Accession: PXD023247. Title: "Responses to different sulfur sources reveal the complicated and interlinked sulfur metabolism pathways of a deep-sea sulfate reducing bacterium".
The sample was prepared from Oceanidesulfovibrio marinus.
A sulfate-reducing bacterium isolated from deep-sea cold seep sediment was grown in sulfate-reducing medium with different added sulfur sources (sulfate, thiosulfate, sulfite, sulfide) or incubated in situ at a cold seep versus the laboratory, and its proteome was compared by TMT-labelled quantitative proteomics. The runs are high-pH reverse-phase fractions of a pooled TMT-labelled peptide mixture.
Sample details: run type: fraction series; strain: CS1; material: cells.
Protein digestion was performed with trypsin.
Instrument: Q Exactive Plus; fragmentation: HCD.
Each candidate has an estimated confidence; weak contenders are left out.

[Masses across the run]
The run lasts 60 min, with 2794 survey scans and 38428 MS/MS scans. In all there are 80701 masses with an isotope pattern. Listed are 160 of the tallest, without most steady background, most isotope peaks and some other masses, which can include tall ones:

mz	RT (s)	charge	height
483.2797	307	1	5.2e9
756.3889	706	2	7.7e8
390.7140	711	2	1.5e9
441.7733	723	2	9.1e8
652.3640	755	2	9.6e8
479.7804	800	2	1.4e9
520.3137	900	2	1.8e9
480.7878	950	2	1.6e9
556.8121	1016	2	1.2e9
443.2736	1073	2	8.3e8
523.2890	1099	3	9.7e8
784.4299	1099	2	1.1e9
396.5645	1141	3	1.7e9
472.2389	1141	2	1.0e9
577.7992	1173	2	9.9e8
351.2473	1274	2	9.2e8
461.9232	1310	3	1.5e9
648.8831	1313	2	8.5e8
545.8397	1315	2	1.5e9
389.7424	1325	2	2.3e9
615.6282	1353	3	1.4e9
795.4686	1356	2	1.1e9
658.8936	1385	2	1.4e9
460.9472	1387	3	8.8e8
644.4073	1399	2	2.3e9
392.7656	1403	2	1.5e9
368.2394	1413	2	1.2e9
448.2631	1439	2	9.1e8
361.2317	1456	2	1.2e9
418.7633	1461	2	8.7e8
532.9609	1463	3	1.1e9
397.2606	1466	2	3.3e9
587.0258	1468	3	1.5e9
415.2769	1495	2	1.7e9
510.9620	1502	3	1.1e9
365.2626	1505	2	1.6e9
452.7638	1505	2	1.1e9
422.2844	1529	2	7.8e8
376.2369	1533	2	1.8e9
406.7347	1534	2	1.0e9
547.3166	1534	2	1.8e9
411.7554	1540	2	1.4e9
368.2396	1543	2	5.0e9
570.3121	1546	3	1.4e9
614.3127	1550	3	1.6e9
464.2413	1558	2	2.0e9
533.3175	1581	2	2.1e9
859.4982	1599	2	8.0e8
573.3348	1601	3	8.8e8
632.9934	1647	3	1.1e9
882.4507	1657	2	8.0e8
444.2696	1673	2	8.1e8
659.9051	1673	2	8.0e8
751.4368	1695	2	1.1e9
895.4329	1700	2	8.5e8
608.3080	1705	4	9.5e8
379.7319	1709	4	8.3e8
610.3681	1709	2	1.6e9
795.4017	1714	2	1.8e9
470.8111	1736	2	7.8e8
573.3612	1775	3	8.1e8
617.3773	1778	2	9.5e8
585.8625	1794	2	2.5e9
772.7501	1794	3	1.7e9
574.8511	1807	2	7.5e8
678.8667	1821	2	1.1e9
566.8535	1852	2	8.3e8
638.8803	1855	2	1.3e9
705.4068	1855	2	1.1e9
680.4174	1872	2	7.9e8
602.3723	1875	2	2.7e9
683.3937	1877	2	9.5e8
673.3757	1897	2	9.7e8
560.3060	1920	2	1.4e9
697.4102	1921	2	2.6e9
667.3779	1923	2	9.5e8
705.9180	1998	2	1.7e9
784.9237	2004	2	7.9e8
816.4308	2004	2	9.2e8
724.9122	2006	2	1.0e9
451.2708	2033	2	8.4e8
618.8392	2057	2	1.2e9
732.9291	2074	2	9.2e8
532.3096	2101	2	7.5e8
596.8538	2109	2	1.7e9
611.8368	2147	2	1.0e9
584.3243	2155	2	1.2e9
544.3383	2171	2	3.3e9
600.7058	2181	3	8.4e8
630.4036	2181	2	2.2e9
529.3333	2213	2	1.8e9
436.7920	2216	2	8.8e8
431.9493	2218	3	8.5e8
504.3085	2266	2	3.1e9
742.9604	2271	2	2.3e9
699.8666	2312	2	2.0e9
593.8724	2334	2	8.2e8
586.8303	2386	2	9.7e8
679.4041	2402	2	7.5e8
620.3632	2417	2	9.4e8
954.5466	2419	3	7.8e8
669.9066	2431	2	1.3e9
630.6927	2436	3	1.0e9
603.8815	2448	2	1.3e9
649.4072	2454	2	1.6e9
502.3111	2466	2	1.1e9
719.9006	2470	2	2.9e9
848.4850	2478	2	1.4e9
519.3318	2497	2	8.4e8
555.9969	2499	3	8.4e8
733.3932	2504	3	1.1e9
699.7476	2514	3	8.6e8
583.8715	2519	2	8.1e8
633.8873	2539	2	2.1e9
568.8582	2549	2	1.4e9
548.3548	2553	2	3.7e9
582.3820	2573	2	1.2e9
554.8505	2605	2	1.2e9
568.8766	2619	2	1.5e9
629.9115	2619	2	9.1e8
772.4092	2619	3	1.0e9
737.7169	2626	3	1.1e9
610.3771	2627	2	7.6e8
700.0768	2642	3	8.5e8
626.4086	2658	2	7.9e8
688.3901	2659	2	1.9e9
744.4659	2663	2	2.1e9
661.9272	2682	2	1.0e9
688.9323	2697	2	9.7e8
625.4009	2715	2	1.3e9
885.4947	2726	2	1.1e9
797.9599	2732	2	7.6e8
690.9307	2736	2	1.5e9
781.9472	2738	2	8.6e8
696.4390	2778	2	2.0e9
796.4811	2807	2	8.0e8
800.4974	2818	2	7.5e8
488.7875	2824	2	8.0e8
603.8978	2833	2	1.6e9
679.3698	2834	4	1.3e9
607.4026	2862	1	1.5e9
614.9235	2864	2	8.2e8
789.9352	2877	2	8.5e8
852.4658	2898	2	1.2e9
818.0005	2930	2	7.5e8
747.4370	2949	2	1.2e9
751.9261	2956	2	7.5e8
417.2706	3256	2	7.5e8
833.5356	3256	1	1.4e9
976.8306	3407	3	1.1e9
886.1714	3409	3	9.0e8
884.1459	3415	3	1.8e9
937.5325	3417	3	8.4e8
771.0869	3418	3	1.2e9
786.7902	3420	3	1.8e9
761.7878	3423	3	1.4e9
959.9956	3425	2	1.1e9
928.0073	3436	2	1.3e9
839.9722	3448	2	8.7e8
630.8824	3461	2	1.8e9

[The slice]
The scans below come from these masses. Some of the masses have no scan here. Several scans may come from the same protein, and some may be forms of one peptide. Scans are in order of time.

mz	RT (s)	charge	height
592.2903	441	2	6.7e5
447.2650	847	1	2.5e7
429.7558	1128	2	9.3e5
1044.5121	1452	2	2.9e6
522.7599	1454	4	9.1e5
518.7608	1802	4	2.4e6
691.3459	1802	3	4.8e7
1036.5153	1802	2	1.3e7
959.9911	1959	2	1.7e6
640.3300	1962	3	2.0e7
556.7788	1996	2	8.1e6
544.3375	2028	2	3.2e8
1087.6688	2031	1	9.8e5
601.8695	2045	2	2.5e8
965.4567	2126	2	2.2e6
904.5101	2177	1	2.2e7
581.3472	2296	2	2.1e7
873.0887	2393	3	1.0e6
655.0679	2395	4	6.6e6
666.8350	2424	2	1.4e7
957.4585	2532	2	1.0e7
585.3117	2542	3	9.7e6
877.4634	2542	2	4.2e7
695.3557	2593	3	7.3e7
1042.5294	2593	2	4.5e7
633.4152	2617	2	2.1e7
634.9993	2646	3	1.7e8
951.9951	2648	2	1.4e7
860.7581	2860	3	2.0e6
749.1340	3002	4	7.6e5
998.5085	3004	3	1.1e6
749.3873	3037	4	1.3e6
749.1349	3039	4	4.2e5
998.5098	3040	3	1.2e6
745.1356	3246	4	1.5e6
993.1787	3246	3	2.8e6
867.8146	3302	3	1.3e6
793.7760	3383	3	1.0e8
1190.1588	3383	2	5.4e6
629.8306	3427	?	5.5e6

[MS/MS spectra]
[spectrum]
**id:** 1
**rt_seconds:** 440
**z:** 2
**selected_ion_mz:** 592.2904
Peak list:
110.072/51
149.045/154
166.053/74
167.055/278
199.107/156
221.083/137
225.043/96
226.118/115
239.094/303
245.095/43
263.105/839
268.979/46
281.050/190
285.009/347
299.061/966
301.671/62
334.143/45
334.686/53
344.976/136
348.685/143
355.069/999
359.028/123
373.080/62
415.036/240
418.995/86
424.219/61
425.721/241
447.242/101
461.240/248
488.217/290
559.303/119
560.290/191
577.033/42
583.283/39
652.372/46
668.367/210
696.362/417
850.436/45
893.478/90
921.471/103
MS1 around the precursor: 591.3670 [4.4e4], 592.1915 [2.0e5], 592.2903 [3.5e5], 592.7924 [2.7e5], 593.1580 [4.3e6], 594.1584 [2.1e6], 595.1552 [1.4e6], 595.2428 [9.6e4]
Shortlist:
  [TMT6plex]-ANSGHPGAPM[Oxidation] | 99%
From: Transketolase (tkt, A0ABX6NI42)
Interpreted peaks: 110.072 [Imm-H]; 166.053 [y1]; 199.107 [y2-CH4SO]; 226.118 [int PGA]; 245.095 [y2-H2O]; 263.105 [y2]; 334.143 [y3]; 348.685 [b5^2]; 424.219 [y5-CH4SO]; 425.721 [b7^2]; 461.240 [b8^2]; 488.217 [y5]; 559.303 [b4]; 560.290 [precursor-CH4SO^2]; 583.283 [precursor-H2O^2]; 668.367 [a5]; 696.362 [b5]; 850.436 [b7]; 893.478 [a8]; 921.471 [b8]

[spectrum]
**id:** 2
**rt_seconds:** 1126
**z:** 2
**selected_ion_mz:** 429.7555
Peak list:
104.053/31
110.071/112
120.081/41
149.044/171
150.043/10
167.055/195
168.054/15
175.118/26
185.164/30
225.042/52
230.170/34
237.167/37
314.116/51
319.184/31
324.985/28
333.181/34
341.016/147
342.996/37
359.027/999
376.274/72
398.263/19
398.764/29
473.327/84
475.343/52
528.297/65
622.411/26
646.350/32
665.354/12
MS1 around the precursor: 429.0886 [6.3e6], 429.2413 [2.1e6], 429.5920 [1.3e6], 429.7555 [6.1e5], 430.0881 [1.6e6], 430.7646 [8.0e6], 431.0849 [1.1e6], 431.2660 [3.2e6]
Shortlist:
  LVGIVSDR | 45%
From: CBS domain-containing protein (DQK91_10005, A0A6P1ZHV5), if the peptide is right
Interpreted peaks: 175.118 [y1]; 185.164 [a2]; 646.350 [y6]

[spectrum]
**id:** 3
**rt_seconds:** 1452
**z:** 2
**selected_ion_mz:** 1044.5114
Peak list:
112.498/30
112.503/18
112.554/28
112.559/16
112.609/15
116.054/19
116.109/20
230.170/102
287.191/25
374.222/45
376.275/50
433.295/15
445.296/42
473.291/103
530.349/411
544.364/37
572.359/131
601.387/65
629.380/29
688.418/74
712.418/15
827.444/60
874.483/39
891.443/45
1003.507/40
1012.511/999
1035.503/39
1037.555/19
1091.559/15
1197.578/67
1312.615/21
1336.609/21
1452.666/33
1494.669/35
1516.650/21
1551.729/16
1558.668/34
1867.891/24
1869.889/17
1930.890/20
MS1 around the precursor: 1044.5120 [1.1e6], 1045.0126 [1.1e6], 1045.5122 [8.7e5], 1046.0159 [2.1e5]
Shortlist:
  [TMT6plex]-GSVVGM[Oxidation]DC[Carbamidomethyl]YGESAPGK[TMT6plex] | 99%
From: Transketolase (tkt, A0ABX6NI42)
Interpreted peaks: 230.170 [whole tag]; 287.191 [b1]; 374.222 [b2]; 376.275 [y1]; 433.295 [y2]; 445.296 [a3]; 473.291 [b3]; 530.349 [y3]; 544.364 [a4]; 572.359 [b4]; 601.387 [y4]; 629.380 [b5]; 688.418 [y5]; 712.418 [b6-CH4SO]; 827.444 [b7-CH4SO]; 874.483 [y7]; 891.443 [b7]; 1012.511 [precursor-CH4SO^2]; 1035.503 [precursor-H2O^2]; 1197.578 [y9]; 1336.609 [b11-CH4SO]; 1452.666 [y12-CH4SO]; 1494.669 [b13-CH4SO]; 1516.650 [y12]; 1551.729 [y13-CH4SO]; 1558.668 [b13]

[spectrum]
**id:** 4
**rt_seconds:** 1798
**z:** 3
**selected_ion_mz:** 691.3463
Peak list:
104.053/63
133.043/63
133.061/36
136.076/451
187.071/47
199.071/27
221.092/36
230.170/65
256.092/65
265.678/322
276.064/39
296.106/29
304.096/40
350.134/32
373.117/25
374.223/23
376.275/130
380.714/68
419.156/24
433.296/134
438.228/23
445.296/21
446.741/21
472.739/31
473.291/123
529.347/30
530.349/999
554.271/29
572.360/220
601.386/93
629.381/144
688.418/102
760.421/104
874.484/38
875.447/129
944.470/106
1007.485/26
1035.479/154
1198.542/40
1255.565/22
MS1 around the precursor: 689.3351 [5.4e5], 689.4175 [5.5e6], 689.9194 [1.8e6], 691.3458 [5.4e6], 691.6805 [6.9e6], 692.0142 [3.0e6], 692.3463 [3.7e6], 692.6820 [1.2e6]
Against scan 3, this peptide measures about 15.99 Da lighter. Recurring here: that scan's b4, b5, y1, y2, y3, y4, y5 and y7. Moved by the same mass: that scan's b7 to 875.447.
Shortlist:
  [TMT6plex]-GSVVGMDC[Carbamidomethyl]YGESAPGK[TMT6plex] | 99%
From: Transketolase (tkt, A0ABX6NI42)
Interpreted peaks: 104.053 [Imm-M]; 133.043 [Imm-C(cam)]; 136.076 [Imm-Y]; 187.071 [int GE]; 221.092 [int YG]; 230.170 [whole tag]; 265.678 [y3^2]; 276.064 [int DC[Carbamidomethyl]]; 304.096 [int GMD]; 350.134 [int YGE]; 374.223 [b2]; 376.275 [y1]; 433.296 [y2]; 445.296 [a3]; 473.291 [b3]; 530.349 [y3]; 572.360 [b4]; 601.386 [y4]; 629.381 [b5]; 688.418 [y5]; 760.421 [b6]; 874.484 [y7]; 875.447 [b7]; 1007.485 [a8]; 1035.479 [b8]; 1198.542 [b9]; 1255.565 [b10]

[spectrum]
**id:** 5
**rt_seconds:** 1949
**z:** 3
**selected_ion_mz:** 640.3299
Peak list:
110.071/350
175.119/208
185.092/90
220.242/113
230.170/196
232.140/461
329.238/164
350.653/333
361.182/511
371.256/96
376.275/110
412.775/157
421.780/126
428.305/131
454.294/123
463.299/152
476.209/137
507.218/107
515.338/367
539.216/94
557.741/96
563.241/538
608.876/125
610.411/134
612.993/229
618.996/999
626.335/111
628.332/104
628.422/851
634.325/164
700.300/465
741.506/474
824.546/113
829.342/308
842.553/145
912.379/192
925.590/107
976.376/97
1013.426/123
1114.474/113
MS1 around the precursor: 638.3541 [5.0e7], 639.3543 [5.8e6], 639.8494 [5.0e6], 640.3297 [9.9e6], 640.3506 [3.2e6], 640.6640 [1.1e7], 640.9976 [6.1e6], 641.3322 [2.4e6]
Shortlist:
  [TMT6plex]-VVSILTTM[Oxidation]EHSDEGR | 99%
From: CBS domain-containing protein (DQK91_10005, A0A6P1ZHV5)
Interpreted peaks: 110.071 [Imm-H]; 175.119 [y1]; 230.170 [whole tag]; 232.140 [y2]; 329.238 [b1]; 350.653 [y6^2]; 361.182 [y3]; 428.305 [b2]; 476.209 [y4]; 507.218 [y9-CH4SO^2]; 515.338 [b3]; 539.216 [y9^2]; 563.241 [y5]; 610.411 [b4-H2O]; 618.996 [precursor-CH4SO^3]; 628.422 [b4]; 634.325 [precursor-H2O^3]; 700.300 [y6]; 741.506 [b5]; 824.546 [b6-H2O]; 829.342 [y7]; 842.553 [b6]; 912.379 [y8-CH4SO]; 925.590 [b7-H2O]; 976.376 [y8]; 1013.426 [y9-CH4SO]; 1114.474 [y10-CH4SO]

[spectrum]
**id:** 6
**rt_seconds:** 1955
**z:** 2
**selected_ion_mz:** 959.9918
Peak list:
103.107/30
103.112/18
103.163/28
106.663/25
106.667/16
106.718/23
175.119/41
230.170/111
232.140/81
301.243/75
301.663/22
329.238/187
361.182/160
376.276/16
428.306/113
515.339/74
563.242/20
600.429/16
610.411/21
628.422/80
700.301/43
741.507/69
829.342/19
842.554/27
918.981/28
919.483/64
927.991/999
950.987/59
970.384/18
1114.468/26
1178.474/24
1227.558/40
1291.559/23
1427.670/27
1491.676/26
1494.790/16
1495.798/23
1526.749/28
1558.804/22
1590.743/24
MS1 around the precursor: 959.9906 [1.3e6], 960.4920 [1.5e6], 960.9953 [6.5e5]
Same neutral mass as scan 5, in a different charge state and at about the same time. Recurring here: that scan's b5, b6, y1, y2, y3, y5, y6 and y7.
Shortlist:
  [TMT6plex]-VVSILTTM[Oxidation]EHSDEGR | 99%
From: CBS domain-containing protein (DQK91_10005, A0A6P1ZHV5)
Interpreted peaks: 175.119 [y1]; 230.170 [whole tag]; 232.140 [y2]; 301.243 [a1]; 329.238 [b1]; 361.182 [y3]; 428.306 [b2]; 515.339 [b3]; 563.242 [y5]; 600.429 [a4]; 610.411 [b4-H2O]; 628.422 [b4]; 700.301 [y6]; 741.507 [b5]; 829.342 [y7]; 842.554 [b6]; 927.991 [precursor-CH4SO^2]; 950.987 [precursor-H2O^2]; 1114.468 [y10-CH4SO]; 1178.474 [y10]; 1227.558 [y11-CH4SO]; 1291.559 [y11]; 1427.670 [y13-CH4SO]; 1491.676 [y13]; 1494.790 [b12-CH4SO]; 1495.798 [b12-CH4SO iso1]; 1526.749 [y14-CH4SO]; 1558.804 [b12]; 1590.743 [y14]

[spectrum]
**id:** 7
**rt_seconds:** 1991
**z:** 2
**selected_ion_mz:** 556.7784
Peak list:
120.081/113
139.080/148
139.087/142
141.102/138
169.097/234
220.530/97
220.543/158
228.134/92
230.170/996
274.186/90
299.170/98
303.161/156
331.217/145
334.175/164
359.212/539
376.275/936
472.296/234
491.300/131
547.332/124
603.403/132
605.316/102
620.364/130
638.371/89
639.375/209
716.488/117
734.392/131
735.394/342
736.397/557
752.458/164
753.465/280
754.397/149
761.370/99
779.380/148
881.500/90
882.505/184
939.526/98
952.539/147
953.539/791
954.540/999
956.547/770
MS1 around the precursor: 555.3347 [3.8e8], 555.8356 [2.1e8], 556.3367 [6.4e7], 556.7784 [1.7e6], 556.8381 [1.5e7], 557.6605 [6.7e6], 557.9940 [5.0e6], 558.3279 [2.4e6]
Shortlist:
  [TMT6plex]-DIM[Oxidation]SSPAF | 25%
From: CBS domain-containing protein (DQK91_10005, A0A6P1ZHV5), if the peptide is right
Interpreted peaks: 120.081 [Imm-F]; 230.170 [whole tag]; 334.175 [y3]; 605.316 [b3]; 761.370 [b5-H2O]; 779.380 [b5]

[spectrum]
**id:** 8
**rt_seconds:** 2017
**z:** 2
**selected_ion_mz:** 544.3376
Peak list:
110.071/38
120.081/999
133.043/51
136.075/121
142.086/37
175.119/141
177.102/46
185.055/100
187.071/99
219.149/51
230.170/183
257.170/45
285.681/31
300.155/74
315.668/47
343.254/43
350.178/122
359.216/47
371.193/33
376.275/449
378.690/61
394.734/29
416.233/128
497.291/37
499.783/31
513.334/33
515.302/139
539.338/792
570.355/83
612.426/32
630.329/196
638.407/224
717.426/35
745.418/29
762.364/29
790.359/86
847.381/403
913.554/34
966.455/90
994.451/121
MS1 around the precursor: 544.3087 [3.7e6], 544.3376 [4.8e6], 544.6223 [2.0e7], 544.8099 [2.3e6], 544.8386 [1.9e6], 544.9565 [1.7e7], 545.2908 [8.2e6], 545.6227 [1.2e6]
Shortlist:
  [TMT6plex]-LVGIVSDR | 90%
From: CBS domain-containing protein (DQK91_10005, A0A6P1ZHV5)
Interpreted peaks: 175.119 [y1]; 230.170 [whole tag]; 343.254 [b1]; 612.426 [b4]; 745.418 [y7]; 913.554 [b7]

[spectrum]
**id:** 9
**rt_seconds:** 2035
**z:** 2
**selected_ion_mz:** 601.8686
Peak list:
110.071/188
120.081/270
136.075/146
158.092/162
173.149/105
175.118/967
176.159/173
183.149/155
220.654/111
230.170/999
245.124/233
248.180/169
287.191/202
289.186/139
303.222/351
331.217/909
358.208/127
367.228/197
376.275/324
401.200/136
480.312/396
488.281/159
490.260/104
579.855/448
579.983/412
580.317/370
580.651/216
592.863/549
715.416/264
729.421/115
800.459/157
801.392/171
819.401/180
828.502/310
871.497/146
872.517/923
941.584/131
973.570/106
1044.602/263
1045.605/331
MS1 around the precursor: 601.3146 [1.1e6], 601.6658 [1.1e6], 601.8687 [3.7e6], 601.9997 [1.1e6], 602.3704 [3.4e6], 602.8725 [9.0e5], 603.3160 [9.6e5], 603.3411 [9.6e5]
Shortlist:
  [TMT6plex]-TPSSLLLSR | 99%
From: Transketolase (tkt, A0ABX6NI42)
Interpreted peaks: 158.092 [y1-NH3]; 175.118 [y1]; 230.170 [whole tag]; 245.124 [y2-NH3]; 303.222 [a1]; 331.217 [b1]; 358.208 [y3-NH3]; 592.863 [precursor-H2O^2]; 715.416 [b5]; 828.502 [b6]; 872.517 [y8]; 941.584 [b7]

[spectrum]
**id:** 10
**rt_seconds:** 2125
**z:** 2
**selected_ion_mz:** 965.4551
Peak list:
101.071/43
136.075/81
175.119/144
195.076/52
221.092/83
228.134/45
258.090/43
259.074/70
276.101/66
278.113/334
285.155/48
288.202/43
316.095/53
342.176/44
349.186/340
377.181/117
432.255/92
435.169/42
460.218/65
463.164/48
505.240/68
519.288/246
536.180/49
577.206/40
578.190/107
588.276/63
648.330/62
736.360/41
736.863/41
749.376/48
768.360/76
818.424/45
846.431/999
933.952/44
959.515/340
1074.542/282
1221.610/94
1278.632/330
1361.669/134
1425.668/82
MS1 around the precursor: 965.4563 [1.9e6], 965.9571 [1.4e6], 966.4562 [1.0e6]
Shortlist:
  YGGVQM[Oxidation]GFDLPTESGSLR | 99%
From: CBS domain-containing protein (DQK91_10005, A0A6P1ZHV5)
Interpreted peaks: 101.071 [Imm-Q]; 136.075 [Imm-Y]; 175.119 [y1]; 221.092 [b2]; 228.134 [int VQ]; 276.101 [int QM[Oxidation]]; 278.113 [b3]; 285.155 [int GVQ]; 288.202 [y2]; 342.176 [int GGVQ]; 349.186 [a4]; 377.181 [b4]; 432.255 [y4]; 505.240 [b5]; 519.288 [y5]; 588.276 [b6-CH4SO]; 648.330 [y6]; 749.376 [y7]; 768.360 [y14-H2O^2]; 846.431 [y8]; 959.515 [y9]; 1074.542 [y10]; 1221.610 [y11]; 1278.632 [y12]; 1361.669 [y13-CH4SO]; 1425.668 [y13]

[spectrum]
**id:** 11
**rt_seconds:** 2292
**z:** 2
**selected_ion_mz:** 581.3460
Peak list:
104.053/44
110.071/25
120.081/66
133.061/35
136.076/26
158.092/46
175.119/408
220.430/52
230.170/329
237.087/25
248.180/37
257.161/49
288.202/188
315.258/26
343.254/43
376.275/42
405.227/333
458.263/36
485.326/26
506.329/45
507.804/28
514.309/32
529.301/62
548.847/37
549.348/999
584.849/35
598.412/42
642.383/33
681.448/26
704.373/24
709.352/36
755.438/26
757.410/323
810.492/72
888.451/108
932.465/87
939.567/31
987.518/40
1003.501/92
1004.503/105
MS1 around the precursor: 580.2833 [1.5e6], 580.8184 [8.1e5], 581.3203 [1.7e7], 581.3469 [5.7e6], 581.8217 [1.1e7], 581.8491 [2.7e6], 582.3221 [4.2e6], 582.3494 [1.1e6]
Shortlist:
  [TMT6plex]-LAALM[Oxidation]EIR | 99%
From: Transketolase (tkt, A0ABX6NI42)
Interpreted peaks: 104.053 [Imm-M]; 158.092 [y1-NH3]; 175.119 [y1]; 230.170 [whole tag]; 288.202 [y2]; 315.258 [a1]; 343.254 [b1]; 485.326 [b3]; 549.348 [precursor-CH4SO^2]; 598.412 [b4]; 681.448 [b5-CH4SO]; 755.438 [y7-CH4SO]; 810.492 [b6-CH4SO]

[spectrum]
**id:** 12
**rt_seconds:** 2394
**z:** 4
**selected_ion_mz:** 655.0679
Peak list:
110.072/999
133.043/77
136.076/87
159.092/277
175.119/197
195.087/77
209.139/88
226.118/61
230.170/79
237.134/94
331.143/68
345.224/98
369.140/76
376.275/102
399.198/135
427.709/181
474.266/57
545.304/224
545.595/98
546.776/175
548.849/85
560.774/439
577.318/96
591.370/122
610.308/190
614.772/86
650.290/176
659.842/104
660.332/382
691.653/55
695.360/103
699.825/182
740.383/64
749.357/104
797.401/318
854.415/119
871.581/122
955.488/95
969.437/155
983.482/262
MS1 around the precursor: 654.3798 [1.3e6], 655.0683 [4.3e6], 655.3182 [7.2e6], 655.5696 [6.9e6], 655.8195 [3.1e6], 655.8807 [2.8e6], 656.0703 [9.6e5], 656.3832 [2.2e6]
Shortlist:
  [TMT6plex]-FEAYGWHVVAC[Carbamidomethyl]VDGHDAEAVR | 99%
From: Transketolase (tkt, A0ABX6NI42)
Interpreted peaks: 110.072 [Imm-H]; 133.043 [Imm-C(cam)]; 136.076 [Imm-Y]; 159.092 [Imm-W]; 175.119 [y1]; 195.087 [int GH]; 209.139 [int HV-CO]; 230.170 [whole tag]; 237.134 [int HV]; 331.143 [int VAC[Carbamidomethyl]]; 345.224 [y3]; 399.198 [y7^2]; 427.709 [y8^2]; 474.266 [y4]; 545.304 [y5]; 545.595 [y15^3]; 560.774 [b7^2]; 577.318 [b3]; 610.308 [b8^2]; 614.772 [y11^2]; 650.290 [y12^2]; 659.842 [b9^2]; 660.332 [y6]; 691.653 [b16^3]; 695.360 [b10^2]; 699.825 [y13^2]; 740.383 [b4]; 749.357 [y14^2]; 797.401 [b5]; 854.415 [y8]; 955.488 [a6]; 969.437 [y9]; 983.482 [b6]

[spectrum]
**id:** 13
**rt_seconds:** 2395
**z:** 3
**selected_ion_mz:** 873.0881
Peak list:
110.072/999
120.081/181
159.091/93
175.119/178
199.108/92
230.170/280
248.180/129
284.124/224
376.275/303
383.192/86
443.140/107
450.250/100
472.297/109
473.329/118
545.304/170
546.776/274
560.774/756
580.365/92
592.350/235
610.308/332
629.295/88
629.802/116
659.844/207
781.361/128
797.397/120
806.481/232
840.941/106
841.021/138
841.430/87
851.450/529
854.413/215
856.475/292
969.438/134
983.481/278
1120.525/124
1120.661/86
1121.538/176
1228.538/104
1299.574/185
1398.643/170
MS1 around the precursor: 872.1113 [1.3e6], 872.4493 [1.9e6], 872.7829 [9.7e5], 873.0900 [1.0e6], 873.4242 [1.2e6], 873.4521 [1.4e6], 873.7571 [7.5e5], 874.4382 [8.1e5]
Same neutral mass as scan 12, in a different charge state and at about the same time. The peaks in common include scan 12's b6, b7^2, b8^2, b9^2, y1, y5, y8 and y9.
Shortlist:
  [TMT6plex]-FEAYGWHVVAC[Carbamidomethyl]VDGHDAEAVR | 99%
From: Transketolase (tkt, A0ABX6NI42)
Interpreted peaks: 110.072 [Imm-H]; 120.081 [Imm-F]; 159.091 [Imm-W]; 175.119 [y1]; 230.170 [whole tag]; 545.304 [y5]; 560.774 [b7^2]; 610.308 [b8^2]; 659.844 [b9^2]; 797.397 [b5]; 854.413 [y8]; 969.438 [y9]; 983.481 [b6]; 1228.538 [y11]; 1299.574 [y12]; 1398.643 [y13]

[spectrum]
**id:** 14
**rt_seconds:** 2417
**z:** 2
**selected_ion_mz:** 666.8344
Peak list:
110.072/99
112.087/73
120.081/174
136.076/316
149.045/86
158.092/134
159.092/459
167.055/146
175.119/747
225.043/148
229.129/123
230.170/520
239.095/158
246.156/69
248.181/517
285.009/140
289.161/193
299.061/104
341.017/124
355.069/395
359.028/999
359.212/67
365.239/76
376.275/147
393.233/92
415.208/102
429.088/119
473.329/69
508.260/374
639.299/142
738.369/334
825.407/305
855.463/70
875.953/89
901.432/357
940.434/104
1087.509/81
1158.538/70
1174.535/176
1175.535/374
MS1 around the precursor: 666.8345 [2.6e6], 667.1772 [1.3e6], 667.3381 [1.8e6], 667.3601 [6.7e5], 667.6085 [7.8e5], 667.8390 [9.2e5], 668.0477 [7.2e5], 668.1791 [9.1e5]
Shortlist:
  [TMT6plex]-YN[Deamidated]MVYWAR | 99%
From: CBS domain-containing protein (DQK91_10005, A0A6P1ZHV5)
Interpreted peaks: 112.087 [Imm-R-NH3]; 136.076 [Imm-Y]; 158.092 [y1-NH3]; 159.092 [Imm-W]; 175.119 [y1]; 229.129 [y2-NH3]; 230.170 [whole tag]; 246.156 [y2]; 365.239 [a1]; 393.233 [b1]; 415.208 [y3-NH3]; 508.260 [b2]; 639.299 [b3]; 738.369 [b4]; 825.407 [y6]; 901.432 [b5]; 940.434 [y7]; 1087.509 [b6]; 1158.538 [b7]

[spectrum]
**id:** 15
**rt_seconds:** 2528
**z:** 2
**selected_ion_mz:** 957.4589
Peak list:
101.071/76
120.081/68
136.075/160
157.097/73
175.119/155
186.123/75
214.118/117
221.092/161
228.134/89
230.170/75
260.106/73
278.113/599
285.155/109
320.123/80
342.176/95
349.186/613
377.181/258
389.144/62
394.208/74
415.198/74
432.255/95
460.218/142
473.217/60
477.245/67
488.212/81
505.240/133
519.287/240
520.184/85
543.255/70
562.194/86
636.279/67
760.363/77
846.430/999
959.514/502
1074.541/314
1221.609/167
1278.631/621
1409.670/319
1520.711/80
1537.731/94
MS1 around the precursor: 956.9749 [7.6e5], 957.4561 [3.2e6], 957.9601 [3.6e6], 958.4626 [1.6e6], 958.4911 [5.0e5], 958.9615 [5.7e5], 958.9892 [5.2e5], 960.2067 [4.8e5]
Against scan 10, the neutral mass is about 15.99 Da lighter. Shared peaks include that scan's y1, y4, y5, y8, y9, y10, y11 and y12. Moved by the same mass: scan 10's y13 to 1409.670.
Shortlist:
  YGGVQMGFDLPTESGSLR | 99%
From: CBS domain-containing protein (DQK91_10005, A0A6P1ZHV5)
Interpreted peaks: 101.071 [Imm-Q]; 120.081 [Imm-F]; 136.075 [Imm-Y]; 157.097 [int GV]; 175.119 [y1]; 214.118 [int GGV]; 221.092 [b2]; 228.134 [int VQ]; 260.106 [b3-H2O]; 278.113 [b3]; 285.155 [int GVQ]; 320.123 [int GFD]; 342.176 [int GGVQ]; 349.186 [a4]; 377.181 [b4]; 432.255 [y4]; 477.245 [a5]; 488.212 [b5-NH3]; 505.240 [b5]; 519.287 [y5]; 636.279 [b6]; 760.363 [y14-H2O^2]; 846.430 [y8]; 959.514 [y9]; 1074.541 [y10]; 1221.609 [y11]; 1278.631 [y12]; 1409.670 [y13]; 1520.711 [y14-NH3]; 1537.731 [y14]

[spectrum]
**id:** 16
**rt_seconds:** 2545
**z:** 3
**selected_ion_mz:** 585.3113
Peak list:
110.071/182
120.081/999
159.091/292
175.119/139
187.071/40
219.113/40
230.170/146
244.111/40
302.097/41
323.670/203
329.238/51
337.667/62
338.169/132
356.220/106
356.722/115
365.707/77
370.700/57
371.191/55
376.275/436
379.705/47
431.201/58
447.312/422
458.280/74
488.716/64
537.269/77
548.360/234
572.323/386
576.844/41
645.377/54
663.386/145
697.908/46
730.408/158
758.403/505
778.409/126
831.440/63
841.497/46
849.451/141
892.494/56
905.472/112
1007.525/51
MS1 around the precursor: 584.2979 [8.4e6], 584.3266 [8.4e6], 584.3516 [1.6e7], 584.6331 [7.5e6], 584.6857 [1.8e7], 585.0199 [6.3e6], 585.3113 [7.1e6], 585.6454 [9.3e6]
Shortlist:
  [TMT6plex]-VENWFADDTAK[TMT6plex] | 99%
From: Transketolase (tkt, A0ABX6NI42)
Interpreted peaks: 120.081 [Imm-F]; 159.091 [Imm-W]; 187.071 [int AD]; 219.113 [int FA]; 230.170 [whole tag]; 302.097 [int ADD]; 329.238 [b1]; 376.275 [y1]; 447.312 [y2]; 458.280 [b2]; 548.360 [y3]; 572.323 [b3]; 645.377 [y4-H2O]; 663.386 [y4]; 730.408 [a4]; 758.403 [b4]; 778.409 [y5]; 831.440 [y6-H2O]; 849.451 [y6]; 905.472 [b5]

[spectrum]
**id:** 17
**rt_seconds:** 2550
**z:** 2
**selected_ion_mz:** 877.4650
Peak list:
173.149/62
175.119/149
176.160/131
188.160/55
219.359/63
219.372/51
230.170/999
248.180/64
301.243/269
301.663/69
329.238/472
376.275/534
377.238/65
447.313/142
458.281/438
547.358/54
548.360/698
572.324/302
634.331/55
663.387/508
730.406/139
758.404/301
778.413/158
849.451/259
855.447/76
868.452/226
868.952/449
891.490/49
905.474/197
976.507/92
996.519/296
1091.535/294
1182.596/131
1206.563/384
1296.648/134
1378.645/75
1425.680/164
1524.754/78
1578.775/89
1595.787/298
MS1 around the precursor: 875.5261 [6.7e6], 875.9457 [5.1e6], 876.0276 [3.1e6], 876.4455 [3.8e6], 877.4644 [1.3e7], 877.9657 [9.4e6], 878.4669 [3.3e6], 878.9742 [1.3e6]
The same neutral mass as scan 16, in a different charge state and at about the same time. Shared peaks include that scan's b4, b5, y1, y2, y3, y4, y5 and y6.
Shortlist:
  [TMT6plex]-VENWFADDTAK[TMT6plex] | 99%
From: Transketolase (tkt, A0ABX6NI42)
Interpreted peaks: 230.170 [whole tag]; 301.243 [a1]; 329.238 [b1]; 376.275 [y1]; 447.313 [y2]; 458.281 [b2]; 548.360 [y3]; 572.324 [b3]; 663.387 [y4]; 730.406 [a4]; 758.404 [b4]; 778.413 [y5]; 849.451 [y6]; 868.452 [precursor-H2O^2]; 868.952 [precursor-NH3^2]; 905.474 [b5]; 976.507 [b6]; 996.519 [y7]; 1091.535 [b7]; 1182.596 [y8]; 1206.563 [b8]; 1296.648 [y9]; 1378.645 [b10]; 1425.680 [y10]

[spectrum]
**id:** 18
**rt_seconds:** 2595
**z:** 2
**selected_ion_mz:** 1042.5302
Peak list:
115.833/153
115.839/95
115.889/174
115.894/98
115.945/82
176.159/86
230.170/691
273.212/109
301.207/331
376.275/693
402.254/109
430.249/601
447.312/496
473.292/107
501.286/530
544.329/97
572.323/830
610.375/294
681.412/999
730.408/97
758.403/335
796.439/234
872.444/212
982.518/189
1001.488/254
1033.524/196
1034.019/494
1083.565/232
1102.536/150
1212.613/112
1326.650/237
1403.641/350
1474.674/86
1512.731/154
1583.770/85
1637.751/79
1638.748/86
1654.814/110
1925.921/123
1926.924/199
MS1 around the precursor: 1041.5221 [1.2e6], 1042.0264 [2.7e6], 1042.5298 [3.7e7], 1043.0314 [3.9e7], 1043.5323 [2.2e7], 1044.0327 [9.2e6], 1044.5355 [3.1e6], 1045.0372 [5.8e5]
Shortlist:
  [TMT6plex]-AEAAWNETWDAYAK[TMT6plex] | 99%
From: Transketolase (tkt, A0ABX6NI42)
Interpreted peaks: 230.170 [whole tag]; 273.212 [a1]; 301.207 [b1]; 376.275 [y1]; 402.254 [a2]; 430.249 [b2]; 447.312 [y2]; 473.292 [a3]; 501.286 [b3]; 544.329 [a4]; 572.323 [b4]; 610.375 [y3]; 681.412 [y4]; 730.408 [a5]; 758.403 [b5]; 796.439 [y5]; 872.444 [b6]; 982.518 [y6]; 1001.488 [b7]; 1033.524 [precursor-H2O^2]; 1034.019 [precursor-NH3^2]; 1083.565 [y7]; 1102.536 [b8]; 1212.613 [y8]; 1326.650 [y9]; 1403.641 [b10]; 1474.674 [b11]; 1512.731 [y10]; 1583.770 [y11]; 1637.751 [b12]; 1638.748 [b12 iso1]; 1654.814 [y12]

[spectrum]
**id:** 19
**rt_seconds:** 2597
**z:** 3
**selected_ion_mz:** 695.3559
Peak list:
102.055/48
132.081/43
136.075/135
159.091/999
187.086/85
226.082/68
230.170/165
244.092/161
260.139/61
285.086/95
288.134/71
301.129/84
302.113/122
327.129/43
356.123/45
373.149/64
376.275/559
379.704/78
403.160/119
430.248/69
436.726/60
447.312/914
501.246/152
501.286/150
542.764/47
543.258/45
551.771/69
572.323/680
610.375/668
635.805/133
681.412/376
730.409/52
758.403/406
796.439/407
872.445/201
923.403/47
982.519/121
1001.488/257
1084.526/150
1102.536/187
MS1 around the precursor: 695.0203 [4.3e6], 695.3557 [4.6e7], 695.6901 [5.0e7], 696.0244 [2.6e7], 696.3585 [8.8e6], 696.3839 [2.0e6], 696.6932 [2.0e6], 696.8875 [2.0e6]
The same neutral mass as scan 18, at another charge and at about the same time. The peaks in common include that scan's b7, b8, y1, y2, y3, y4, y5 and y6.
Shortlist:
  [TMT6plex]-AEAAWNETWDAYAK[TMT6plex] | 99%
From: Transketolase (tkt, A0ABX6NI42)
Interpreted peaks: 102.055 [Imm-E]; 136.075 [Imm-Y]; 159.091 [Imm-W]; 226.082 [int NE-H2O]; 230.170 [whole tag]; 244.092 [int NE]; 260.139 [int TW-CO]; 288.134 [int TW]; 301.129 [int WN]; 302.113 [int WD]; 373.149 [int WDA]; 376.275 [y1]; 403.160 [int TWD]; 430.248 [b2]; 447.312 [y2]; 501.286 [b3]; 572.323 [b4]; 610.375 [y3]; 681.412 [y4]; 730.409 [a5]; 758.403 [b5]; 796.439 [y5]; 872.445 [b6]; 982.519 [y6]; 1001.488 [b7]; 1084.526 [b8-H2O]; 1102.536 [b8]

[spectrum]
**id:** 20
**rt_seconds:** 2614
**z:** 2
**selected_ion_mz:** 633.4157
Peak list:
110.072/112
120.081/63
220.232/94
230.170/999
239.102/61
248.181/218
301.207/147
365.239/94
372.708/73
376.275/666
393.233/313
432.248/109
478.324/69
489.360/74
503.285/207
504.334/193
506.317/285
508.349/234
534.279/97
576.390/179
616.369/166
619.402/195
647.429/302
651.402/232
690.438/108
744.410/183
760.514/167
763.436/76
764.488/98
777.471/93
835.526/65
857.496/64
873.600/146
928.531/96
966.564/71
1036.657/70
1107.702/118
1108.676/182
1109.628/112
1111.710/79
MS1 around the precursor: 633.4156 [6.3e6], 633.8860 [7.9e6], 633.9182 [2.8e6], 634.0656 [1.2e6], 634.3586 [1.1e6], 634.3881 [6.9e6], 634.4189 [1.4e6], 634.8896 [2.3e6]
Shortlist:
  [TMT6plex]-YLIASIK[TMT6plex] | 99%
From: CBS domain-containing protein (DQK91_10005, A0A6P1ZHV5)
Interpreted peaks: 230.170 [whole tag]; 365.239 [a1]; 376.275 [y1]; 393.233 [b1]; 478.324 [a2]; 489.360 [y2]; 506.317 [b2]; 576.390 [y3]; 619.402 [b3]; 647.429 [y4]; 690.438 [b4]; 760.514 [y5]; 777.471 [b5]; 873.600 [y6]

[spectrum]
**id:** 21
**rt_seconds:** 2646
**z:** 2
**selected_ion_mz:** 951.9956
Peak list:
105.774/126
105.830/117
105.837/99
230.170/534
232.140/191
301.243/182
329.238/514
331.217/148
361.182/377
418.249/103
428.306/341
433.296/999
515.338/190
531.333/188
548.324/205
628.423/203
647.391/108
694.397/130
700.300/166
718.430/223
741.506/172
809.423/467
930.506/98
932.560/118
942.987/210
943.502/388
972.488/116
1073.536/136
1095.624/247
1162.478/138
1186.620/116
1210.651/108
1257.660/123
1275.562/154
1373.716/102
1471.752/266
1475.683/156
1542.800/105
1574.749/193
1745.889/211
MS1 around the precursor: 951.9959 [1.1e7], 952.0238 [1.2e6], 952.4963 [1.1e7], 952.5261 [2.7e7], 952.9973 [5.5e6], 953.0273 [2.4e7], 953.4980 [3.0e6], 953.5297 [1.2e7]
Compared with scan 5, the neutral mass is about 15.99 Da lighter. Recurring here: that scan's b1, b2, b3, b4, b5, y2, y3 and y6.
Shortlist:
  [TMT6plex]-VVSILTTMEHSDEGR | 99%
From: CBS domain-containing protein (DQK91_10005, A0A6P1ZHV5)
Interpreted peaks: 230.170 [whole tag]; 232.140 [y2]; 301.243 [a1]; 329.238 [b1]; 361.182 [y3]; 428.306 [b2]; 515.338 [b3]; 628.423 [b4]; 700.300 [y6]; 741.506 [b5]; 942.987 [precursor-H2O^2]; 1162.478 [y10]; 1275.562 [y11]; 1475.683 [y13]; 1542.800 [b12]; 1574.749 [y14]

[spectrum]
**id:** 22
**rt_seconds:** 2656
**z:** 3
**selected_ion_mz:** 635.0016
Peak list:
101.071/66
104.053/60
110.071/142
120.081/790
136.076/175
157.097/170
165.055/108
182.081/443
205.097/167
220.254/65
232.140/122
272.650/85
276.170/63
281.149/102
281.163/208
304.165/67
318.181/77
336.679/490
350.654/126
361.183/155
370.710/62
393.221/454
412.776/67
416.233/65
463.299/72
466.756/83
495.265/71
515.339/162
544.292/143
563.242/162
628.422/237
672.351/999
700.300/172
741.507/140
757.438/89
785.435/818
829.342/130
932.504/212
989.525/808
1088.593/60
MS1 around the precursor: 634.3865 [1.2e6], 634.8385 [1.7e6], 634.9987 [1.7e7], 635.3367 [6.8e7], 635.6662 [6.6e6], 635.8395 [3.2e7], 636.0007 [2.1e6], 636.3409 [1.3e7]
The same neutral mass as scan 21, in a different charge state and at about the same time. The peaks in common include scan 21's b3, b4, b5, y2, y3 and y6.
Shortlist:
  [TMT6plex]-VVSILTTMEHSDEGR | 99%
From: CBS domain-containing protein (DQK91_10005, A0A6P1ZHV5)
Interpreted peaks: 104.053 [Imm-M]; 110.071 [Imm-H]; 232.140 [y2]; 350.654 [y6^2]; 361.183 [y3]; 515.339 [b3]; 563.242 [y5]; 628.422 [b4]; 700.300 [y6]; 741.507 [b5]; 829.342 [y7]

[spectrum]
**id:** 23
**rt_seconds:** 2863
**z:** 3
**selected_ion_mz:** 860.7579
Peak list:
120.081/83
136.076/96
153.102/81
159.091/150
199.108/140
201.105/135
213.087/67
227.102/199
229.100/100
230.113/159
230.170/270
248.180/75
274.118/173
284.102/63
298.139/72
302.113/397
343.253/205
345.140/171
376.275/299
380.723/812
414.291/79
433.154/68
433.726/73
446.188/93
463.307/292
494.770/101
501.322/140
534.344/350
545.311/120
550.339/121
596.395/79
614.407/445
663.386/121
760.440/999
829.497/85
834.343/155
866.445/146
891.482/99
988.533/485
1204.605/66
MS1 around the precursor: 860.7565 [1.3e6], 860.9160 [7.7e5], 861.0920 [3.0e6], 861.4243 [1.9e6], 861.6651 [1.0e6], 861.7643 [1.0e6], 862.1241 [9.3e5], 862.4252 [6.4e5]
Shortlist:
  DWMTSNVITVTQDTPMPEASK[TMT6plex] | 99%
From: CBS domain-containing protein (DQK91_10005, A0A6P1ZHV5)
Interpreted peaks: 159.091 [Imm-W]; 199.108 [int TP]; 201.105 [int PM-CO]; 227.102 [int PE]; 229.100 [int PM]; 230.113 [int TQ]; 230.170 [whole tag]; 274.118 [a2]; 284.102 [b2-H2O]; 298.139 [int PEA]; 302.113 [b2]; 345.140 [int TQD]; 376.275 [y1]; 380.723 [y5^2]; 433.154 [b3]; 446.188 [int TQDT]; 463.307 [y2]; 494.770 [y7^2]; 534.344 [y3]; 663.386 [y4]; 760.440 [y5]; 834.343 [b7]; 891.482 [y6]; 988.533 [y7]; 1204.605 [y9]

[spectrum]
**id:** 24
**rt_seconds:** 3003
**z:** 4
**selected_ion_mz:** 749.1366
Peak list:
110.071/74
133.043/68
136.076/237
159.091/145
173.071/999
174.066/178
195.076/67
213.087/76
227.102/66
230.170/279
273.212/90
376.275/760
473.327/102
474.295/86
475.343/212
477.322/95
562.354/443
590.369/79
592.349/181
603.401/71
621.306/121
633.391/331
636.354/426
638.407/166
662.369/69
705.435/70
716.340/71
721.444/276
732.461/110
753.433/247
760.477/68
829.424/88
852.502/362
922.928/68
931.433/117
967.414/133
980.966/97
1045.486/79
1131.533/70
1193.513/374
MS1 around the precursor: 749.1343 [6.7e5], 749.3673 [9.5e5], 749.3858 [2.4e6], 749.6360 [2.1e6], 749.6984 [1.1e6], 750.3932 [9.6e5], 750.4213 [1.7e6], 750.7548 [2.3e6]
Shortlist:
  [TMT6plex]-LMPNM[Oxidation]DVWRPC[Carbamidomethyl]DTVETAVAWK[TMT6plex] | 90%
From: Transketolase (tkt, A0ABX6NI42)
Interpreted peaks: 133.043 [Imm-C(cam)]; 159.091 [Imm-W]; 230.170 [whole tag]; 376.275 [y1]; 474.295 [b2]; 562.354 [y2]; 633.391 [y3]; 732.461 [y4]; 931.433 [b13^2]; 980.966 [b14^2]; 1045.486 [b15^2]; 1131.533 [b17^2]

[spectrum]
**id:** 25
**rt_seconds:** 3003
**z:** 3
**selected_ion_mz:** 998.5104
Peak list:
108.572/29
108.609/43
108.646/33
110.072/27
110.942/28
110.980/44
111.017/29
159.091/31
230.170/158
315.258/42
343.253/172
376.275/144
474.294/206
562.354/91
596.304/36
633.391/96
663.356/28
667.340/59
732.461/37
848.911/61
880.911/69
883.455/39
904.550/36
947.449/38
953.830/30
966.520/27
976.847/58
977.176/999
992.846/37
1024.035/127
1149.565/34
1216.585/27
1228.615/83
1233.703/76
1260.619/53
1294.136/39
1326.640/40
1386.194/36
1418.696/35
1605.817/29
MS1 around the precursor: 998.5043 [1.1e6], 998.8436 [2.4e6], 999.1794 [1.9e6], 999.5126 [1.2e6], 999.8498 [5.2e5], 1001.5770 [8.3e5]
Same neutral mass as scan 24, at another charge and at about the same time. The peaks in common include that scan's b2, y1, y2, y3 and y4.
Shortlist:
  [TMT6plex]-LMPNM[Oxidation]DVWRPC[Carbamidomethyl]DTVETAVAWK[TMT6plex] | 99%
From: Transketolase (tkt, A0ABX6NI42)
Interpreted peaks: 159.091 [Imm-W]; 230.170 [whole tag]; 315.258 [a1]; 343.253 [b1]; 376.275 [y1]; 474.294 [b2]; 562.354 [y2]; 633.391 [y3]; 732.461 [y4]; 880.911 [b12^2]; 883.455 [b6-CH4SO]; 904.550 [y6]; 947.449 [b6]; 977.176 [precursor-CH4SO^3]; 1024.035 [y15^2]; 1216.585 [b19^2]; 1228.615 [y19-CH4SO^2]; 1233.703 [y9]; 1260.619 [y19^2]; 1605.817 [y12]

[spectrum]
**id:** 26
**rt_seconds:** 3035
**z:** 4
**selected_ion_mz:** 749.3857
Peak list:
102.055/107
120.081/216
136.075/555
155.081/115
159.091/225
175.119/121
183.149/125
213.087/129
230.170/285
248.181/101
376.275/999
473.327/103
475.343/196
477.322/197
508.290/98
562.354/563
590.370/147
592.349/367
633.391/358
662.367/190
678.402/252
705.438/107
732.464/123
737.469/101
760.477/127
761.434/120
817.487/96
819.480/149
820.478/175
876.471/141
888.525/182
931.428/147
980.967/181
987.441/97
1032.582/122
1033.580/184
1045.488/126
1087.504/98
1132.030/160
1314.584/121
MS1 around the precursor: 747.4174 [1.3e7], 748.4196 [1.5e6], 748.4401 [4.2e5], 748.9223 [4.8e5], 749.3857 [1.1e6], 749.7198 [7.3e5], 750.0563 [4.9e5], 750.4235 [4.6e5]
Shortlist:
  [TMT6plex]-LMPNM[Oxidation]DVWRPC[Carbamidomethyl]DTVETAVAWK[TMT6plex] with an M+1 precursor | 50%
  [TMT6plex]-LM[Oxidation]PNMDVWRPC[Carbamidomethyl]DTVETAVAWK[TMT6plex] with an M+1 precursor | 35%
  [TMT6plex]-LMPNMDVW[Oxidation]RPC[Carbamidomethyl]DTVETAVAWK[TMT6plex] with an M+1 precursor | 5%
These differ only in where the modification sits.
From: Transketolase (tkt, A0ABX6NI42)
Interpreted peaks for the first candidate: 102.055 [Imm-E]; 159.091 [Imm-W]; 230.170 [whole tag]; 376.275 [y1]; 508.290 [y7-H2O^2]; 562.354 [y2]; 633.391 [y3]; 732.464 [y4]; 931.428 [b13^2]; 980.967 [b14^2]; 1033.580 [y7]; 1045.488 [b15^2]; 1087.504 [b16-NH3^2]

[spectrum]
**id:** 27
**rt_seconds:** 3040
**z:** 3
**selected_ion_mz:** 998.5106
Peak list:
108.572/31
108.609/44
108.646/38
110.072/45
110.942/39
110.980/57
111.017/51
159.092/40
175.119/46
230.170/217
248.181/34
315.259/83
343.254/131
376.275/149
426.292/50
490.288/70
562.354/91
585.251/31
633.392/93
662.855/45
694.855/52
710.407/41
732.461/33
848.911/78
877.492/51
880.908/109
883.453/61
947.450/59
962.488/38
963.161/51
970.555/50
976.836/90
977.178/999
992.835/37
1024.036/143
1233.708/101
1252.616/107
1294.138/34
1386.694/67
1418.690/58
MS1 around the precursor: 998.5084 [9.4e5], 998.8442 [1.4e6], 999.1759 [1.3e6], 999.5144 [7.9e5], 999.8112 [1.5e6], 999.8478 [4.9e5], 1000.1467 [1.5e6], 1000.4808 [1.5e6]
The same precursor as scan 25. A modification may sit on another residue here, which would move the fragments between the two sites. Shared peaks include scan 25's b6, b12^2, y1, y2, y3, y4, y9 and y15^2.
Shortlist:
  [TMT6plex]-LM[Oxidation]PNMDVWRPC[Carbamidomethyl]DTVETAVAWK[TMT6plex] | 90%
From: Transketolase (tkt, A0ABX6NI42)
Interpreted peaks: 159.092 [Imm-W]; 230.170 [whole tag]; 315.259 [a1]; 343.254 [b1]; 376.275 [y1]; 426.292 [b2-CH4SO]; 490.288 [b2]; 562.354 [y2]; 633.392 [y3]; 694.855 [b9^2]; 732.461 [y4]; 880.908 [b12^2]; 883.453 [b6-CH4SO]; 947.450 [b6]; 977.178 [precursor-CH4SO^3]; 992.835 [precursor-NH3^3]; 1024.036 [y15^2]; 1233.708 [y9]; 1252.616 [y19^2]

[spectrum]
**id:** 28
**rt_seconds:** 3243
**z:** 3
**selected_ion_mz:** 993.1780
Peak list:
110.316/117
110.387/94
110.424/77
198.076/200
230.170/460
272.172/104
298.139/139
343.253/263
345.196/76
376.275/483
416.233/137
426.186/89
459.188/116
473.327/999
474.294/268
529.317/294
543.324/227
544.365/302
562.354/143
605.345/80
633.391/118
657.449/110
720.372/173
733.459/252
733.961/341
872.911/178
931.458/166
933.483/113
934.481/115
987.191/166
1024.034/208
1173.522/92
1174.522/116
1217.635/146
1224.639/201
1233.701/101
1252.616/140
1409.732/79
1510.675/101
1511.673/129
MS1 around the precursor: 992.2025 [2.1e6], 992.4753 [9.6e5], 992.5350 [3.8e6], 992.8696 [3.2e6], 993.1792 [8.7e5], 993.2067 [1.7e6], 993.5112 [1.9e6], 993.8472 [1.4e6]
Relative to scan 25, the neutral mass is about 16.00 Da lighter. Recurring here: that scan's b1, b2, y1, y2, y3, y9 and y15^2. Moved by the same mass, divided by the ion's charge: scan 25's b6 to 931.458, b12^2 to 872.911, y19^2 to 1252.616.
Shortlist:
  [TMT6plex]-LMPNMDVWRPC[Carbamidomethyl]DTVETAVAWK[TMT6plex] | 90%
From: Transketolase (tkt, A0ABX6NI42)
Interpreted peaks: 230.170 [whole tag]; 343.253 [b1]; 376.275 [y1]; 474.294 [b2]; 562.354 [y2]; 633.391 [y3]; 872.911 [b12^2]; 931.458 [b6]; 1024.034 [y15^2]; 1233.701 [y9]; 1252.616 [y19^2]

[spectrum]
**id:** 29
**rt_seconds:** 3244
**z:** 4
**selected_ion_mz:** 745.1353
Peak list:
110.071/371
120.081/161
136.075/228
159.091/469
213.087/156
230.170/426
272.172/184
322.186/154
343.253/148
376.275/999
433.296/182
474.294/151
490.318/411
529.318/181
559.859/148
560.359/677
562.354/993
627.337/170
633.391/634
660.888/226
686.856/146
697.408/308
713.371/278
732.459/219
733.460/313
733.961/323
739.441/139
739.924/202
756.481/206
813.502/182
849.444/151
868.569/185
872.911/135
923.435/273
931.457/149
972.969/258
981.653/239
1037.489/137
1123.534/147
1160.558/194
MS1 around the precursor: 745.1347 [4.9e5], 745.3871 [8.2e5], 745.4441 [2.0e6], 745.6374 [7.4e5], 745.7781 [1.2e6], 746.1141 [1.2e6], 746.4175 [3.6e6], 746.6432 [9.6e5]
Same neutral mass as scan 28, at another charge and at about the same time. The peaks in common include that scan's b1, b2, b6, b12^2, y1, y2 and y3.
Shortlist:
  [TMT6plex]-LMPNMDVWRPC[Carbamidomethyl]DTVETAVAWK[TMT6plex] | 99%
From: Transketolase (tkt, A0ABX6NI42)
Interpreted peaks: 159.091 [Imm-W]; 230.170 [whole tag]; 343.253 [b1]; 376.275 [y1]; 474.294 [b2]; 562.354 [y2]; 633.391 [y3]; 686.856 [b9^2]; 732.459 [y4]; 872.911 [b12^2]; 923.435 [b13^2]; 931.457 [b6]; 972.969 [b14^2]; 1037.489 [b15^2]; 1123.534 [b17^2]

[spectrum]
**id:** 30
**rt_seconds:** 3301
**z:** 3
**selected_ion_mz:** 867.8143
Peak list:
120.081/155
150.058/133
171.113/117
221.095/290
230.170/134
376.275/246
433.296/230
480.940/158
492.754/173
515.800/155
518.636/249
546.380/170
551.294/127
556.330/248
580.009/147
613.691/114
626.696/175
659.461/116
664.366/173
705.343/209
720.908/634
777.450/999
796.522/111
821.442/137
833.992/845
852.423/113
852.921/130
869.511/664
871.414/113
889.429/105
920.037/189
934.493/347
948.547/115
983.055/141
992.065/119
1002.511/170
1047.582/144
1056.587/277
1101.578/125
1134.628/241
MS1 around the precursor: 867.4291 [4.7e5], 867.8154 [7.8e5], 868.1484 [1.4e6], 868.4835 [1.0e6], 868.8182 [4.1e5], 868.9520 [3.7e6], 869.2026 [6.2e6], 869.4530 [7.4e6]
Shortlist:
  [TMT6plex]-EAEGGK[TMT6plex]PEAILIATGSEVGLAM | 99%
From: Transketolase (tkt, A0ABX6NI42)
Interpreted peaks: 150.058 [y1]; 171.113 [int GL]; 221.095 [y2]; 230.170 [whole tag]; 515.800 [b6^2]; 664.366 [b9^2]; 720.908 [b10^2]; 777.450 [b11^2]; 833.992 [b12^2]; 869.511 [b13^2]; 920.037 [b14^2]; 948.547 [b15^2]; 983.055 [b16-H2O^2]; 992.065 [b16^2]; 1047.582 [b17-H2O^2]; 1056.587 [b17^2]; 1134.628 [b19^2]

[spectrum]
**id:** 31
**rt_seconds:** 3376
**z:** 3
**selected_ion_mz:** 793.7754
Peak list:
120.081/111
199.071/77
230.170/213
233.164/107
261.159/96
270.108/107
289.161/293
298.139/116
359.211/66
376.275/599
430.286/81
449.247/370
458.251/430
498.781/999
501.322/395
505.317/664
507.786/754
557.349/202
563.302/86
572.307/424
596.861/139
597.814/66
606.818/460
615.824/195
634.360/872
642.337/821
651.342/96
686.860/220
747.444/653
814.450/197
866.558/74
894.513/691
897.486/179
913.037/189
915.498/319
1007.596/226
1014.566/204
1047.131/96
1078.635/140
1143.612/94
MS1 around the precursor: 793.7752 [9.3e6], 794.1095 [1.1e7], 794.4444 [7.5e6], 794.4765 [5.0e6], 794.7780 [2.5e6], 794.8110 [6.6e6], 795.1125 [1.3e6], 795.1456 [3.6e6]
Shortlist:
  [TMT6plex]-SIAPTDTVESAALFLEEK[TMT6plex] | 99%
From: CBS domain-containing protein (DQK91_10005, A0A6P1ZHV5)
Interpreted peaks: 120.081 [Imm-F]; 230.170 [whole tag]; 233.164 [int LF-CO]; 261.159 [int LF]; 376.275 [y1]; 430.286 [b2]; 501.322 [b3]; 505.317 [y2]; 634.360 [y3]; 747.444 [y4]; 814.450 [b6]; 894.513 [y5]; 897.486 [b7-H2O]; 915.498 [b7]; 1007.596 [y6]; 1014.566 [b8]; 1078.635 [y7]; 1143.612 [b9]

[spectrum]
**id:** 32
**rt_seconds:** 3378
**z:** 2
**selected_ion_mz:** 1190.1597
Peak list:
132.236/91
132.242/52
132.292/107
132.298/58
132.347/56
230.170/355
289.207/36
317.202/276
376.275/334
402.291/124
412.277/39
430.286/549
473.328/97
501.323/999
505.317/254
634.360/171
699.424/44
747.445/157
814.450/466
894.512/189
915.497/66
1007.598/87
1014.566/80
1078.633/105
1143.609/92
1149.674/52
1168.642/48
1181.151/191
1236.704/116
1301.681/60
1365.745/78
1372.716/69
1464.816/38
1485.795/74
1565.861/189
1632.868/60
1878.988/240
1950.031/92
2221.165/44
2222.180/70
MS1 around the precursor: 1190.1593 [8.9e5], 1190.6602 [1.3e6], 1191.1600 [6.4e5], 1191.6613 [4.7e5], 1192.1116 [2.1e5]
The same neutral mass as scan 31, in a different charge state and at about the same time. Shared peaks include scan 31's b9, y1, y2, y3, y4, y5, y6 and y7.
Shortlist:
  [TMT6plex]-SIAPTDTVESAALFLEEK[TMT6plex] | 99%
From: CBS domain-containing protein (DQK91_10005, A0A6P1ZHV5)
Interpreted peaks: 230.170 [whole tag]; 289.207 [a1]; 317.202 [b1]; 376.275 [y1]; 402.291 [a2]; 412.277 [b2-H2O]; 430.286 [b2]; 473.328 [a3]; 501.323 [b3]; 505.317 [y2]; 634.360 [y3]; 699.424 [b5]; 747.445 [y4]; 814.450 [b6]; 894.512 [y5]; 915.497 [b7]; 1007.598 [y6]; 1014.566 [b8]; 1078.633 [y7]; 1143.609 [b9]; 1149.674 [y8]; 1181.151 [precursor-H2O^2]; 1236.704 [y9]; 1301.681 [b11]; 1365.745 [y10]; 1372.716 [b12]; 1464.816 [y11]; 1485.795 [b13]; 1565.861 [y12]; 1632.868 [b14]; 1878.988 [y15]; 1950.031 [y16]

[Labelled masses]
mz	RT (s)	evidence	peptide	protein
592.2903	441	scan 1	[TMT6plex]-ANSGHPGAPM[Oxidation]	tkt
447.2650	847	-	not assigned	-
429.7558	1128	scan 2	LVGIVSDR (only a guess)	CBS domain-containing protein (A0A6P1ZHV5), if the peptide is right
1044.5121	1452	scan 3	[TMT6plex]-GSVVGM[Oxidation]DC[Carbamidomethyl]YGESAPGK[TMT6plex]	tkt
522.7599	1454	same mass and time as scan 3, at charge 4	[TMT6plex]-GSVVGM[Oxidation]DC[Carbamidomethyl]YGESAPGK[TMT6plex]	tkt
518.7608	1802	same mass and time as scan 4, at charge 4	[TMT6plex]-GSVVGMDC[Carbamidomethyl]YGESAPGK[TMT6plex]	tkt
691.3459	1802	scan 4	[TMT6plex]-GSVVGMDC[Carbamidomethyl]YGESAPGK[TMT6plex]	tkt
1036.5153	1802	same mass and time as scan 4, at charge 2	[TMT6plex]-GSVVGMDC[Carbamidomethyl]YGESAPGK[TMT6plex]	tkt
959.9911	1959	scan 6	[TMT6plex]-VVSILTTM[Oxidation]EHSDEGR	CBS domain-containing protein (A0A6P1ZHV5)
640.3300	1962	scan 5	[TMT6plex]-VVSILTTM[Oxidation]EHSDEGR	CBS domain-containing protein (A0A6P1ZHV5)
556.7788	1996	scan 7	[TMT6plex]-DIM[Oxidation]SSPAF (only a guess)	CBS domain-containing protein (A0A6P1ZHV5), if the peptide is right
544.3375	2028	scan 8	[TMT6plex]-LVGIVSDR	CBS domain-containing protein (A0A6P1ZHV5)
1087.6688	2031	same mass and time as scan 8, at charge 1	[TMT6plex]-LVGIVSDR	CBS domain-containing protein (A0A6P1ZHV5)
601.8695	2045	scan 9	[TMT6plex]-TPSSLLLSR	tkt
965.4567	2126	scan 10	YGGVQM[Oxidation]GFDLPTESGSLR	CBS domain-containing protein (A0A6P1ZHV5)
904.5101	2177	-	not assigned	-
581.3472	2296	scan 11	[TMT6plex]-LAALM[Oxidation]EIR	tkt
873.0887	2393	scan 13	[TMT6plex]-FEAYGWHVVAC[Carbamidomethyl]VDGHDAEAVR	tkt
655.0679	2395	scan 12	[TMT6plex]-FEAYGWHVVAC[Carbamidomethyl]VDGHDAEAVR	tkt
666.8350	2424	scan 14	[TMT6plex]-YN[Deamidated]MVYWAR	CBS domain-containing protein (A0A6P1ZHV5)
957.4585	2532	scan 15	YGGVQMGFDLPTESGSLR	CBS domain-containing protein (A0A6P1ZHV5)
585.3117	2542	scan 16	[TMT6plex]-VENWFADDTAK[TMT6plex]	tkt
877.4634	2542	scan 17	[TMT6plex]-VENWFADDTAK[TMT6plex]	tkt
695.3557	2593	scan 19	[TMT6plex]-AEAAWNETWDAYAK[TMT6plex]	tkt
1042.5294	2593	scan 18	[TMT6plex]-AEAAWNETWDAYAK[TMT6plex]	tkt
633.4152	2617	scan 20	[TMT6plex]-YLIASIK[TMT6plex]	CBS domain-containing protein (A0A6P1ZHV5)
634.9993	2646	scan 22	[TMT6plex]-VVSILTTMEHSDEGR	CBS domain-containing protein (A0A6P1ZHV5)
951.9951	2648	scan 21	[TMT6plex]-VVSILTTMEHSDEGR	CBS domain-containing protein (A0A6P1ZHV5)
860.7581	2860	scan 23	DWMTSNVITVTQDTPMPEASK[TMT6plex]	CBS domain-containing protein (A0A6P1ZHV5)
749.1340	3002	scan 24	[TMT6plex]-LMPNM[Oxidation]DVWRPC[Carbamidomethyl]DTVETAVAWK[TMT6plex]	tkt
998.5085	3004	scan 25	[TMT6plex]-LMPNM[Oxidation]DVWRPC[Carbamidomethyl]DTVETAVAWK[TMT6plex]	tkt
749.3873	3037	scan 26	[TMT6plex]-LMPNM[Oxidation]DVWRPC[Carbamidomethyl]DTVETAVAWK[TMT6plex] with an M+1 precursor (site uncertain)	tkt
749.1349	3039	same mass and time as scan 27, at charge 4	[TMT6plex]-LM[Oxidation]PNMDVWRPC[Carbamidomethyl]DTVETAVAWK[TMT6plex]	tkt
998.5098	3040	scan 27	[TMT6plex]-LM[Oxidation]PNMDVWRPC[Carbamidomethyl]DTVETAVAWK[TMT6plex]	tkt
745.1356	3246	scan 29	[TMT6plex]-LMPNMDVWRPC[Carbamidomethyl]DTVETAVAWK[TMT6plex]	tkt
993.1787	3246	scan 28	[TMT6plex]-LMPNMDVWRPC[Carbamidomethyl]DTVETAVAWK[TMT6plex]	tkt
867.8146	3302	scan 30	[TMT6plex]-EAEGGK[TMT6plex]PEAILIATGSEVGLAM	tkt
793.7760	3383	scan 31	[TMT6plex]-SIAPTDTVESAALFLEEK[TMT6plex]	CBS domain-containing protein (A0A6P1ZHV5)
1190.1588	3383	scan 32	[TMT6plex]-SIAPTDTVESAALFLEEK[TMT6plex]	CBS domain-containing protein (A0A6P1ZHV5)
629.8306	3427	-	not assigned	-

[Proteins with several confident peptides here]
- Scans 1, 3, 4, 9, 11, 12, 13, 16, 17, 18, 19, 24, 25, 26, 27, 28, 29 and 30: 9 peptides of Transketolase (tkt, A0ABX6NI42). These scans cover residues 25-34, 196-206, 208-228, 306-319, 451-458, 488-508, 516-524, 549-570 and 632-647 of its 670 residues.
- Scans 5, 6, 8, 10, 14, 15, 20, 21, 22, 23, 31 and 32: 7 peptides of CBS domain-containing protein (DQK91_10005, A0A6P1ZHV5). These scans cover residues 5-25, 44-51, 71-77, 88-105, 140-157, 170-184 and 210-217 of its 224 residues. Scans 2 and 7 may belong here too.